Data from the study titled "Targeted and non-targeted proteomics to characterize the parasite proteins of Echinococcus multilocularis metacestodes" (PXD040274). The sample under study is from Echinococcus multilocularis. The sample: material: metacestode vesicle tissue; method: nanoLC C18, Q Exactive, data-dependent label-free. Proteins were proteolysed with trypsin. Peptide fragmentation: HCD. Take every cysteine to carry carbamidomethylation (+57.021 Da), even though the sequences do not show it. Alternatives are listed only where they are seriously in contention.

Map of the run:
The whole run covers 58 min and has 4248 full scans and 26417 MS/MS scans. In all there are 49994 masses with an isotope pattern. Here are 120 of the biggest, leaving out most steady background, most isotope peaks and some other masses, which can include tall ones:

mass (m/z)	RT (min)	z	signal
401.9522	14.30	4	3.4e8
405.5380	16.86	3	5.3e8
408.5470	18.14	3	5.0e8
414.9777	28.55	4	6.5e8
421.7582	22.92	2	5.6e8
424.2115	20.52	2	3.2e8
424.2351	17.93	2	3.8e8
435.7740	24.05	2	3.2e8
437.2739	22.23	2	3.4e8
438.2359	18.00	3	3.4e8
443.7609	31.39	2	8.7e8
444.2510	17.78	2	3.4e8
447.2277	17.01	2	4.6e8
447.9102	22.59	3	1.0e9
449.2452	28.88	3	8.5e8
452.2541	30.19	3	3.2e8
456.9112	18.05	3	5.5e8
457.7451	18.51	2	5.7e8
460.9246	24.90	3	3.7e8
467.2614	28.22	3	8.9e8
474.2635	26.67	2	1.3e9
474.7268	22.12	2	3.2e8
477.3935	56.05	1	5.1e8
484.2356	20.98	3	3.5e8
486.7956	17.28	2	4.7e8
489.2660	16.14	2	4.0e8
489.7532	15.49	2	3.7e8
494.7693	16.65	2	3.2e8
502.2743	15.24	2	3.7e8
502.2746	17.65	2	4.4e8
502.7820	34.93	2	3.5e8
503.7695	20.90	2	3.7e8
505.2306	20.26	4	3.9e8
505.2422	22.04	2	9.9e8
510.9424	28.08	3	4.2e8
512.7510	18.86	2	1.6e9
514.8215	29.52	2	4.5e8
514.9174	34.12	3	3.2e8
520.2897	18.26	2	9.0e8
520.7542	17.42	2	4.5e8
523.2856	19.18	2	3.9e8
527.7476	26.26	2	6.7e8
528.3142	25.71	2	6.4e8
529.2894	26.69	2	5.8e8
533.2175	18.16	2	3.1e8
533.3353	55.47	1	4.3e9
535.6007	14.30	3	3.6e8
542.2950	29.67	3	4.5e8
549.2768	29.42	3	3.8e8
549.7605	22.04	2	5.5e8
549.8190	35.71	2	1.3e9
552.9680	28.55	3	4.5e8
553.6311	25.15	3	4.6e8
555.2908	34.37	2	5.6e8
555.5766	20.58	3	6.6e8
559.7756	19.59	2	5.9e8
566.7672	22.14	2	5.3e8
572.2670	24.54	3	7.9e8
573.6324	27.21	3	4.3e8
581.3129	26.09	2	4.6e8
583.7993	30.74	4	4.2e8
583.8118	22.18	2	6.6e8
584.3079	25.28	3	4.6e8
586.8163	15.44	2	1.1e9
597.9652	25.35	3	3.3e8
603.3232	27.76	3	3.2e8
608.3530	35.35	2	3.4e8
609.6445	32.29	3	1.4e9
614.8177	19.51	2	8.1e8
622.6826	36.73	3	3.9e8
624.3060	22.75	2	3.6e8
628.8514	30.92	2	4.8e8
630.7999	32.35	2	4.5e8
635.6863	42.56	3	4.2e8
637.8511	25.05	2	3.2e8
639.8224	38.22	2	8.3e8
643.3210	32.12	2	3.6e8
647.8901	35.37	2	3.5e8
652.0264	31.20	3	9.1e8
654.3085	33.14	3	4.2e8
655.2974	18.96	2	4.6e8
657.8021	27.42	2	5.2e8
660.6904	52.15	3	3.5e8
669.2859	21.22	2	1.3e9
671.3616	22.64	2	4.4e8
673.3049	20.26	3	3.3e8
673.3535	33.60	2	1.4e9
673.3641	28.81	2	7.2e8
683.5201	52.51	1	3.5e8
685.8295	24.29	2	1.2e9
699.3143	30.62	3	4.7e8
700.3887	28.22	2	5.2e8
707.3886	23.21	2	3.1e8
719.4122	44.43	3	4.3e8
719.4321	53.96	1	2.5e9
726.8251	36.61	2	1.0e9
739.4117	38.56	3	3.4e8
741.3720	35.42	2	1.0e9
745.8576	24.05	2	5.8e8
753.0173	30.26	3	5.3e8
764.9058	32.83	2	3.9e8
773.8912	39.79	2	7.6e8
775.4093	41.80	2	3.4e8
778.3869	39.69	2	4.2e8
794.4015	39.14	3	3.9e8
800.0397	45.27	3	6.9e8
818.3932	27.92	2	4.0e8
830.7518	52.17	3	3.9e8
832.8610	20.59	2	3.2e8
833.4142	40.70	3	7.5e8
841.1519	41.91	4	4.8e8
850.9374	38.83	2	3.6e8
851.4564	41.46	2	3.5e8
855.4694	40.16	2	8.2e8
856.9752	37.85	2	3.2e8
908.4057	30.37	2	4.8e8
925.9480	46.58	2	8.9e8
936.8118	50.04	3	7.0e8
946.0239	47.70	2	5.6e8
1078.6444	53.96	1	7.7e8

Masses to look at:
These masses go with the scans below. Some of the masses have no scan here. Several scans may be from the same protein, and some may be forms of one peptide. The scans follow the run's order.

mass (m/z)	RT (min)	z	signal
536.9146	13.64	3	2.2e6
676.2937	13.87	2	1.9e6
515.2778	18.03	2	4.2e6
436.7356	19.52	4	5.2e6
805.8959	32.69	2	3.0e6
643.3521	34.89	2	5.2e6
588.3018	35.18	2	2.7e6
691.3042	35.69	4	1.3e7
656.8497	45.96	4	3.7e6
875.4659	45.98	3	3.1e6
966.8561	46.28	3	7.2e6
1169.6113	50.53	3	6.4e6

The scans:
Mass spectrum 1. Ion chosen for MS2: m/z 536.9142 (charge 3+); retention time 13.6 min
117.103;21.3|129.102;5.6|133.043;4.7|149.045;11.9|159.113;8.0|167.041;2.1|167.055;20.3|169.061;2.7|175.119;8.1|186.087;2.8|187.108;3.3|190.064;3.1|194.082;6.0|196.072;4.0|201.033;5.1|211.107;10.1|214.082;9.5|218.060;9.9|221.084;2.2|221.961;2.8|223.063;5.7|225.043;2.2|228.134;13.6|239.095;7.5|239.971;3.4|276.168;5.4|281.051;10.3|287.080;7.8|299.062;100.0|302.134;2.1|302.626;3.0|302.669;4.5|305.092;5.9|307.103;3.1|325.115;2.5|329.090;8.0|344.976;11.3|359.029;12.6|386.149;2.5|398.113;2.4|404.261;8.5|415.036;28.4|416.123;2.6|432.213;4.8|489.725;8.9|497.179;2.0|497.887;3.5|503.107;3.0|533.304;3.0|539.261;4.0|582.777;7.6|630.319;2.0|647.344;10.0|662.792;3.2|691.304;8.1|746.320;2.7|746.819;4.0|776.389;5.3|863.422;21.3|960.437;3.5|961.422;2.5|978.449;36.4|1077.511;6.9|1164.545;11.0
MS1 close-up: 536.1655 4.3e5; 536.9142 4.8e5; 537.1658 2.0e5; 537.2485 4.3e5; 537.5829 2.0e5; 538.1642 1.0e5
Assignments: {"133.043": "Imm-C(cam)", "175.119": "y1+", "211.107": "b2-NH3+", "228.134": "b2+", "276.168": "y2+", "287.080": "GCS-H2O internal", "302.134": "SVD internal", "305.092": "GCS internal", "404.261": "y3+", "432.213": "y7++", "489.725": "y8++", "533.304": "y4+", "539.261": "y9++", "582.777": "y10++", "630.319": "y5-NH3+", "647.344": "y5+", "662.792": "y11++", "691.304": "y12++", "746.320": "b7+", "746.819": "y13-NH3++", "776.389": "y6+", "863.422": "y7+", "960.437": "y8-H2O+", "961.422": "y8-NH3+", "978.449": "y8+", "1077.511": "y9+", "1164.545": "y10+"}
Proposed sequence: VQGCSVDSENEKTR (confident, 99%)
From: Exocyst complex component 3 (EmuJ_000970300, A0A068YBW3)

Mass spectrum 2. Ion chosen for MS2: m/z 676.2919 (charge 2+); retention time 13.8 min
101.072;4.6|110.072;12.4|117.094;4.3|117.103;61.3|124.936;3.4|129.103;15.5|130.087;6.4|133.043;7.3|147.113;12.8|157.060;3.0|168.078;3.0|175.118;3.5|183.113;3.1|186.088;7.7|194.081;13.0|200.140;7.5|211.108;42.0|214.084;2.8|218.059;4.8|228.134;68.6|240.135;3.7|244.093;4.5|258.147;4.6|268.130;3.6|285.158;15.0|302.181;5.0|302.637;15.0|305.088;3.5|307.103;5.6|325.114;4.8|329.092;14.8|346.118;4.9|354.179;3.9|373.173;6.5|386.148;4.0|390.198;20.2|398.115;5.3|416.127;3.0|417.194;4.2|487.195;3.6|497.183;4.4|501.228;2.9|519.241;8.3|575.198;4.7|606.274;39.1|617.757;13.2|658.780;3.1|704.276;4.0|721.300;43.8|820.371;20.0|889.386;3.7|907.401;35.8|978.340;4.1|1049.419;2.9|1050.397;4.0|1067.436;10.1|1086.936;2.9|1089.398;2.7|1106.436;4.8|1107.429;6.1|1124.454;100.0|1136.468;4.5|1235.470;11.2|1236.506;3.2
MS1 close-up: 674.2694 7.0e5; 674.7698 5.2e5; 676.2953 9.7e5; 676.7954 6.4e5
Compared with scan 1, this peptide measures about 257.15 Da lighter. Shared peaks include that scan's b2+. Moved by the same mass: scan 1's y3+ to 147.113 (y1+ here), y5+ to 390.198 (y3+ here), y6+ to 519.241 (y4+ here), y7+ to 606.274 (y5+ here), y8+ to 721.300 (y6+ here).
Assignments: {"101.072": "Imm-Q", "129.103": "y1-H2O+", "130.087": "y1-NH3+", "133.043": "Imm-C(cam)", "147.113": "y1+", "186.088": "QG internal", "200.140": "a2+", "211.108": "b2-NH3+", "218.059": "GC internal", "228.134": "b2+", "244.093": "EN internal", "258.147": "y2-H2O+", "268.130": "b3-NH3+", "285.158": "b3+", "346.118": "QGC internal", "373.173": "y3-NH3+", "390.198": "y3+", "501.228": "y4-H2O+", "519.241": "y4+", "606.274": "y5+", "617.757": "y11-H2O++", "704.276": "y6-NH3+", "721.300": "y6+", "820.371": "y7+", "889.386": "y8-H2O+", "907.401": "y8+", "1049.419": "y9-H2O+", "1050.397": "y9-NH3+", "1067.436": "y9+", "1106.436": "y10-H2O+", "1107.429": "y10-NH3+", "1124.454": "y10+"}
Proposed sequence: VQGCSVDSENEK (confident, 99%)
From: Exocyst complex component 3 (EmuJ_000970300, A0A068YBW3)

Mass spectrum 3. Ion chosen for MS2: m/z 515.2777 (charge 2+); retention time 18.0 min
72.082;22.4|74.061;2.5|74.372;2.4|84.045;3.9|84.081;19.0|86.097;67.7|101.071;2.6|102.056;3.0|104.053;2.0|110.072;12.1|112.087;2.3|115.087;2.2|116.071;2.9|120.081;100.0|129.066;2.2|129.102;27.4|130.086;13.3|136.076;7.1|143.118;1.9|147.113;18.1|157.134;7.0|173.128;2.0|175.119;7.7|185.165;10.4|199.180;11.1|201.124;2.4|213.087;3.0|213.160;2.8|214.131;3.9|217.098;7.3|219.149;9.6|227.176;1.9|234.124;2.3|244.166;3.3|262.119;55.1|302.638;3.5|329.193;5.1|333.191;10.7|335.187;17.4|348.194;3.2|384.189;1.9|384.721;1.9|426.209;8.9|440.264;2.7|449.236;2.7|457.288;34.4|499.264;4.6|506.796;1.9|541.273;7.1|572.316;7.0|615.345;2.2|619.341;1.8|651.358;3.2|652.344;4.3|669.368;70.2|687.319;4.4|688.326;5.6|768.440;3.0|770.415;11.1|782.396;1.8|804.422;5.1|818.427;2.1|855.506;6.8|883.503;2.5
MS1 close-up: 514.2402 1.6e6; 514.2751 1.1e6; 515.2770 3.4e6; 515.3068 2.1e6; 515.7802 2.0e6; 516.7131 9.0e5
Assignments: {"72.082": "Imm-V", "84.081": "Imm-K-NH3", "112.087": "Imm-R-NH3", "120.081": "Imm-F", "129.102": "y1-H2O+", "130.086": "y1-NH3+", "147.113": "y1+", "213.087": "PD internal", "214.131": "GR internal", "234.124": "a3+", "244.166": "y2+", "262.119": "b3+", "335.187": "y6++", "384.721": "y7++", "426.209": "PDGR internal", "440.264": "y4-NH3+", "457.288": "y4+", "572.316": "y5+", "651.358": "y6-H2O+", "652.344": "y6-NH3+", "669.368": "y6+", "768.440": "y7+"}
Proposed sequence: GGFVPDGRPK (confident, 99%)
From: Exocyst complex component 3 (EmuJ_000970300, A0A068YBW3)

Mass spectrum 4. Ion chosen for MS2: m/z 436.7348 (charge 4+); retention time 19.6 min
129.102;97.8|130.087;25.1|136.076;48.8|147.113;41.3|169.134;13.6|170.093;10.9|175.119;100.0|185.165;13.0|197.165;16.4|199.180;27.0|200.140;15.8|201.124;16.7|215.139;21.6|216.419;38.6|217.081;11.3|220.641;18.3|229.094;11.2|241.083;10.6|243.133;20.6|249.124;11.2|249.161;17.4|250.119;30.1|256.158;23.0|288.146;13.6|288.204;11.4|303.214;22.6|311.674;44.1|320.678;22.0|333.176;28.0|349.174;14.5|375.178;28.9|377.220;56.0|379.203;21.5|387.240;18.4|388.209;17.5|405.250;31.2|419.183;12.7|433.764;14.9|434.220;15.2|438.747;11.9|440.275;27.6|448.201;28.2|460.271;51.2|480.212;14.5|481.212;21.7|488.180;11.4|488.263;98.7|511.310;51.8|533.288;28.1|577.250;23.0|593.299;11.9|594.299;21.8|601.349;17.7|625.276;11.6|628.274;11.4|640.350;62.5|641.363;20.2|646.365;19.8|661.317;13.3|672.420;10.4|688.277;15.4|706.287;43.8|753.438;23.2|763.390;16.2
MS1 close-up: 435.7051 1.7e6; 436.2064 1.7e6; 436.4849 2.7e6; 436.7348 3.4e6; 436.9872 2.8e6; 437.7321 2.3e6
Assignments: {"136.076": "Imm-Y", "175.119": "y1+", "220.641": "y3++", "256.158": "y4++", "303.214": "y2+", "311.674": "y5-H2O++", "320.678": "y5++", "377.220": "y6++", "387.240": "b3-H2O+", "405.250": "b3+", "433.764": "y7++", "440.275": "y3+", "511.310": "y4+", "640.350": "y5+", "753.438": "y6+"}
Proposed sequence: KYIENDNLLEAHKR picked at isotope +1 (probable, 95%)
From: Exocyst complex component 3 (EmuJ_000970300, A0A068YBW3)

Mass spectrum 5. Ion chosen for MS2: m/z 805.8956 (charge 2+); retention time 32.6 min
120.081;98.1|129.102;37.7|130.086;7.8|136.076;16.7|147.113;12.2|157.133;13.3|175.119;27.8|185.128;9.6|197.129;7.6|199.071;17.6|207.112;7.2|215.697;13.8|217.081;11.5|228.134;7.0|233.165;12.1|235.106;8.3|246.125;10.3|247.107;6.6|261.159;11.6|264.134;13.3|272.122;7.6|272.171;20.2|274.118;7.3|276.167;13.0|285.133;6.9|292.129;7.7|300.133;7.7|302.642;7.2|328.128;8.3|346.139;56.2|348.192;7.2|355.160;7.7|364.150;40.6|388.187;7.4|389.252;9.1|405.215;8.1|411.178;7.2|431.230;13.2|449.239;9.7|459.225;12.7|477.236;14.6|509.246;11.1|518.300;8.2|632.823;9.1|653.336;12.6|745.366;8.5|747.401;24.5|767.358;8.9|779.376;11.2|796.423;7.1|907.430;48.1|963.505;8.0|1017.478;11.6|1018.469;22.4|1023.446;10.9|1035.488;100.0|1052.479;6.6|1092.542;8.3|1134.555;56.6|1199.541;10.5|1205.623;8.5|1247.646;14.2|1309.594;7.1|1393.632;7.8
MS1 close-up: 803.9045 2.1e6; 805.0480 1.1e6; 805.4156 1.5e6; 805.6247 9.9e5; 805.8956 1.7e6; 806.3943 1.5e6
Assignments: {"120.081": "Imm-F", "175.119": "y1+", "199.071": "b2-H2O+", "207.112": "SF-CO internal", "217.081": "b2+", "228.134": "VQ internal", "233.165": "FL-CO internal", "235.106": "SF internal", "261.159": "FL internal", "276.167": "y2+", "346.139": "b3-H2O+", "348.192": "SFL internal", "364.150": "b3+", "389.252": "y3+", "449.239": "a4+", "459.225": "b4-H2O+", "477.236": "b4+", "509.246": "y8-H2O++", "518.300": "y4+", "747.401": "y6+", "907.430": "y7+", "1017.478": "y8-H2O+", "1018.469": "y8-NH3+", "1035.488": "y8+", "1134.555": "y9+", "1247.646": "y10+"}
Proposed sequence: ESFLVQCTQEITR (confident, 99%)
From: Exocyst complex component 3 (EmuJ_000970300, A0A068YBW3)

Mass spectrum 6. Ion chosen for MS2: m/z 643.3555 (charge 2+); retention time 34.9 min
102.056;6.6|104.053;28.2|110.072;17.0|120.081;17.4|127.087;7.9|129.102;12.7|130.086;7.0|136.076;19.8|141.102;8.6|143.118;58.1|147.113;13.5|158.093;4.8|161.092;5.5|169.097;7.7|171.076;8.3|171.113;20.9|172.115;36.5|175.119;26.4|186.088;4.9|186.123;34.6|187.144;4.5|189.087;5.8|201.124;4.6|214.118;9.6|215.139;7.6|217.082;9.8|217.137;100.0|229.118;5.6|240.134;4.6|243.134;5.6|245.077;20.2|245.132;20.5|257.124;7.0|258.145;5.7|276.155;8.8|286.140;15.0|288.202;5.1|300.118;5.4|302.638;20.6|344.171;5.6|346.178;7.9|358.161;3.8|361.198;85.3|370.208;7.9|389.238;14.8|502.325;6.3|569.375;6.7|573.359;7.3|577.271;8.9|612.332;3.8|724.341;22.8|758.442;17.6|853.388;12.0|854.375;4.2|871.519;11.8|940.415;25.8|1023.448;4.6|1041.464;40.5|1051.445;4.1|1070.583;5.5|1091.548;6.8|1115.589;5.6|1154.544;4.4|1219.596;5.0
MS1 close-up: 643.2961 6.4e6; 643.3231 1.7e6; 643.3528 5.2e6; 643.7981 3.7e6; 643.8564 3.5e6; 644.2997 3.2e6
Assignments: {"102.056": "Imm-E", "129.102": "y1-H2O+", "130.086": "y1-NH3+", "143.118": "a2+", "147.113": "y1+", "171.113": "b2+", "257.124": "NAA internal", "258.145": "a3+", "276.155": "y2+", "286.140": "b3+", "358.161": "LDE internal", "370.208": "LNAA internal", "389.238": "y3+", "502.325": "y4+", "573.359": "y5+", "758.442": "y7+", "871.519": "y8+", "1115.589": "y10+"}
Proposed sequence: GLDELNAAILEK (confident, 99%)
From: Exocyst complex component 3 (EmuJ_000970300, A0A068YBW3)

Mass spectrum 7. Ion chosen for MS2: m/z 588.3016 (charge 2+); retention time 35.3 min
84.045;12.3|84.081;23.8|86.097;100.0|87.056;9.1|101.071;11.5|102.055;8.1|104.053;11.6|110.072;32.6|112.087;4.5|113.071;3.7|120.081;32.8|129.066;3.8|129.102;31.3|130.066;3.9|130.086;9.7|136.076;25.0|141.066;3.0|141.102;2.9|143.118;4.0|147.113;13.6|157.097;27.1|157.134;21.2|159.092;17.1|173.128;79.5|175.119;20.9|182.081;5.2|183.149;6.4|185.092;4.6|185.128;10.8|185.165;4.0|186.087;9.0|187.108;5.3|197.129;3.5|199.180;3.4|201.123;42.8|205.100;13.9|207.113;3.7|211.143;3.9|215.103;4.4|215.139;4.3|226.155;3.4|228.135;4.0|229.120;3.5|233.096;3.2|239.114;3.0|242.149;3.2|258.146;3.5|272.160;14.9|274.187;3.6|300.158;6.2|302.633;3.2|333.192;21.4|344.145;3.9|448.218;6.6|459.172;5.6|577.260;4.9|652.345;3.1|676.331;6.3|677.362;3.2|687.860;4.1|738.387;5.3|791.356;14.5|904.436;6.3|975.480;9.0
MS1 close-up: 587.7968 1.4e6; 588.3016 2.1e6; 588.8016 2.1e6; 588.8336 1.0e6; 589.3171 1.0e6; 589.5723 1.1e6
Assignments: {"84.045": "Imm-E-H2O", "84.081": "Imm-K-NH3", "86.097": "Imm-L/I", "102.055": "Imm-E", "129.102": "y1-H2O+", "130.086": "y1-NH3+", "147.113": "y1+", "157.134": "LA-CO internal", "159.092": "Imm-W", "173.128": "a2+", "185.128": "LA internal", "187.108": "DV-CO internal", "201.123": "b2+", "215.103": "DV internal", "229.120": "ID internal", "272.160": "b3+", "300.158": "AID internal", "333.192": "y2+", "344.145": "DVE internal", "448.218": "y3+", "459.172": "DVED internal", "577.260": "y4+", "676.331": "y5+", "791.356": "y6+", "904.436": "y7+", "975.480": "y8+"}
Proposed sequence: SLAIDVEDWK (confident, 99%)
From: Exocyst complex component 3 (EmuJ_000970300, A0A068YBW3)

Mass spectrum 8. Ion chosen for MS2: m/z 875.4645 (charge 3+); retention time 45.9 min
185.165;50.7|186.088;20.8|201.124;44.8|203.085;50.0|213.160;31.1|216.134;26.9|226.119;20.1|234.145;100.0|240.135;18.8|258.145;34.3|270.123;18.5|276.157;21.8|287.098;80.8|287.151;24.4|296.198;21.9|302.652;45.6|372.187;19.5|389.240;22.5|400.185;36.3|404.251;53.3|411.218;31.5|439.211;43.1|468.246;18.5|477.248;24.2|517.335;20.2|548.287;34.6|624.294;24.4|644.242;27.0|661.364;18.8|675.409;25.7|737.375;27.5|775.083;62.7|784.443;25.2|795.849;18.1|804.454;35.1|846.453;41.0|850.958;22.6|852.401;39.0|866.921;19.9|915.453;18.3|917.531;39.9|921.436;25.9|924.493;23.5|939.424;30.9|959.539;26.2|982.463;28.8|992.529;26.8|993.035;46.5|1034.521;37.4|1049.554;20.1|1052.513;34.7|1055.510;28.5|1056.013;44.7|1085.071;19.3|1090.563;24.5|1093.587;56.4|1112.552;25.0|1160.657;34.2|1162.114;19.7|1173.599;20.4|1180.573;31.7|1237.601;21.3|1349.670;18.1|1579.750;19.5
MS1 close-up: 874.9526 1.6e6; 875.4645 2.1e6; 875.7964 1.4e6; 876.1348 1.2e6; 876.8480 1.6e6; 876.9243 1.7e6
Assignments: {"186.088": "GQ internal", "201.124": "SI internal", "203.085": "b2+", "216.134": "y2-H2O+", "234.145": "y2+", "240.135": "GIS-H2O internal", "258.145": "GIS internal", "400.185": "NGLD internal", "404.251": "y4+", "411.218": "a4+", "439.211": "b4+", "517.335": "y5+", "624.294": "b6+", "675.409": "y7+", "737.375": "b7+", "775.083": "y22+++", "804.454": "y8+", "852.401": "b8+", "917.531": "y9+", "921.436": "b9-H2O+", "939.424": "b9+", "992.529": "y19-NH3++", "993.035": "y19-NH3++ isotope", "1034.521": "b10-H2O+", "1052.513": "b10+", "1085.071": "y21-NH3++", "1093.587": "y21++", "1160.657": "y11+", "1162.114": "y22++", "1180.573": "b11+", "1579.750": "b15+"}
Proposed sequence: MAVHGQLDSIQNGLDKLESALGISK (confident, 99%)
From: Exocyst complex component 3 (EmuJ_000970300, A0A068YBW3)

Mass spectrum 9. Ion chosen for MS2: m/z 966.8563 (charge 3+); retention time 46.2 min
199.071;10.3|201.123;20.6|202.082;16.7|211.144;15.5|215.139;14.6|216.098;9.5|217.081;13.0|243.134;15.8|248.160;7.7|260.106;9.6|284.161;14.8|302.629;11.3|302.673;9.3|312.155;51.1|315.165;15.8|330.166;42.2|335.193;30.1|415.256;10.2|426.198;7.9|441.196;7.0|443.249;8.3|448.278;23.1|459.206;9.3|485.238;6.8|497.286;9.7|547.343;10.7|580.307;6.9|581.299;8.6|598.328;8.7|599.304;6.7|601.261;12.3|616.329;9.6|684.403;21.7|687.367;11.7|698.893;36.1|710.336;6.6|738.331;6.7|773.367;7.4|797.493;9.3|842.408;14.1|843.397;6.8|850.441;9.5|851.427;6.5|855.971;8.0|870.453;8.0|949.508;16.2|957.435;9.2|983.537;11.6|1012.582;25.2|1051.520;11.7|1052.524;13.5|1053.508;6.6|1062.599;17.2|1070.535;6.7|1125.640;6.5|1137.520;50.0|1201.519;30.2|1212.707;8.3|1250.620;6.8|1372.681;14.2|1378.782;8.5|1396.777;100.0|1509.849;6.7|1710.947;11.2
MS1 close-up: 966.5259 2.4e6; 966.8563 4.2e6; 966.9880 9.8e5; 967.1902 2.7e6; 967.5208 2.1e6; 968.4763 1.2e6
Assignments: {"199.071": "SE-H2O internal", "201.123": "b2+", "202.082": "NS internal", "211.144": "LP internal", "215.139": "TI internal", "216.098": "SQ internal", "217.081": "SE internal", "243.134": "EI internal", "248.160": "y2+", "312.155": "b3-H2O+", "315.165": "NSL internal", "330.166": "b3+", "335.193": "y3+", "415.256": "a4+", "443.249": "b4+", "448.278": "y4+", "459.206": "SEIE internal", "547.343": "y5+", "684.403": "y6+", "698.893": "y13++", "773.367": "b7+", "797.493": "y7+", "855.971": "y16++", "1012.582": "y9+", "1212.707": "y11+", "1378.782": "y13-H2O+", "1396.777": "y13+", "1509.849": "y14+", "1710.947": "y16+"}
Proposed sequence: LSEIENSLSTISNLPSSLSQLHVISTK picked at isotope +1 (confident, 99%)
From: Exocyst complex component 3 (EmuJ_000970300, A0A068YBW3)

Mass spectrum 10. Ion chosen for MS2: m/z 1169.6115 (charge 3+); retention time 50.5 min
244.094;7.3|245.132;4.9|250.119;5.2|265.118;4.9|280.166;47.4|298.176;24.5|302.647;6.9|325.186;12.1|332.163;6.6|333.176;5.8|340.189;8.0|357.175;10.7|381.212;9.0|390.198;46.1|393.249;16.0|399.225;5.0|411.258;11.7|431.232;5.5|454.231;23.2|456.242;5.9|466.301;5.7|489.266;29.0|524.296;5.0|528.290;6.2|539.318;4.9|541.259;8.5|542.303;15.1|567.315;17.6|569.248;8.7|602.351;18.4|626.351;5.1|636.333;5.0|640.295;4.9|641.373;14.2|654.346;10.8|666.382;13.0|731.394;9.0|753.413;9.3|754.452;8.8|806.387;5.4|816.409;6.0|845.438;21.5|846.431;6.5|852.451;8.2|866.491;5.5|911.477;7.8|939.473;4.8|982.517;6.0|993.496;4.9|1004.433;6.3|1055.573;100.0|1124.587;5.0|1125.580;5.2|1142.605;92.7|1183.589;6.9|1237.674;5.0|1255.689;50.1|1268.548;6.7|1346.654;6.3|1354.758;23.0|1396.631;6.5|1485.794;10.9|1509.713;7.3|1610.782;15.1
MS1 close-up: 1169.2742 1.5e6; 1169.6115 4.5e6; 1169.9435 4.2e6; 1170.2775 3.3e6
Assignments: {"244.094": "NE internal", "245.132": "LM internal", "265.118": "YT internal", "280.166": "PLS-H2O internal", "298.176": "PLS internal", "325.186": "PIN internal", "332.163": "SLM internal", "333.176": "y3+", "340.189": "PEL internal", "357.175": "ELN internal", "390.198": "y4+", "399.225": "TPLS internal", "411.258": "PLSL internal", "431.232": "SLMV internal", "454.231": "PELN internal", "456.242": "b8++", "489.266": "y5+", "528.290": "y10++", "542.303": "PLSLM internal", "567.315": "PINEL internal", "602.351": "y6+", "640.295": "PELNDA internal", "641.373": "PLSLMV internal", "666.382": "PINELV internal", "731.394": "y7+", "845.438": "y8+", "911.477": "b8+", "982.517": "b9+", "1055.573": "y10+", "1124.587": "y11-H2O+", "1125.580": "y11-NH3+", "1142.605": "y11+", "1183.589": "b11+", "1237.674": "y12-H2O+", "1255.689": "y12+", "1346.654": "b12+", "1354.758": "y13+", "1485.794": "y14+", "1509.713": "b13+", "1610.782": "b14+"}
Proposed sequence: LTKPELNDASNYYTPLSLMVLSPINELVGEGK picked at isotope +1 (confident, 99%)
From: Exocyst complex component 3 (EmuJ_000970300, A0A068YBW3)

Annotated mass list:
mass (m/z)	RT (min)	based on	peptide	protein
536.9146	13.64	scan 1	VQGCSVDSENEKTR	Exocyst complex component 3 (A0A068YBW3)
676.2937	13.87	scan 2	VQGCSVDSENEK	Exocyst complex component 3 (A0A068YBW3)
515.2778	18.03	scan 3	GGFVPDGRPK	Exocyst complex component 3 (A0A068YBW3)
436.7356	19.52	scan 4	KYIENDNLLEAHKR picked at isotope +1	Exocyst complex component 3 (A0A068YBW3)
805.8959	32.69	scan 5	ESFLVQCTQEITR	Exocyst complex component 3 (A0A068YBW3)
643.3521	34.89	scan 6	GLDELNAAILEK	Exocyst complex component 3 (A0A068YBW3)
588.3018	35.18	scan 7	SLAIDVEDWK	Exocyst complex component 3 (A0A068YBW3)
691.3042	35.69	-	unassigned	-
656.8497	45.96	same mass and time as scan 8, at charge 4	MAVHGQLDSIQNGLDKLESALGISK	Exocyst complex component 3 (A0A068YBW3)
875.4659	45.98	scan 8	MAVHGQLDSIQNGLDKLESALGISK	Exocyst complex component 3 (A0A068YBW3)
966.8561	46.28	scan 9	LSEIENSLSTISNLPSSLSQLHVISTK picked at isotope +1	Exocyst complex component 3 (A0A068YBW3)
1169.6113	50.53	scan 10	LTKPELNDASNYYTPLSLMVLSPINELVGEGK picked at isotope +1	Exocyst complex component 3 (A0A068YBW3)

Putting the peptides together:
- Scans 1, 2, 3, 4, 5, 6, 7, 8, 9 and 10: 10 peptides of Exocyst complex component 3 (EmuJ_000970300, A0A068YBW3). These scans cover residues 56-80, 86-112, 138-151, 184-195, 238-247, 265-278, 404-413, 415-446 and 457-469 of its 749 residues.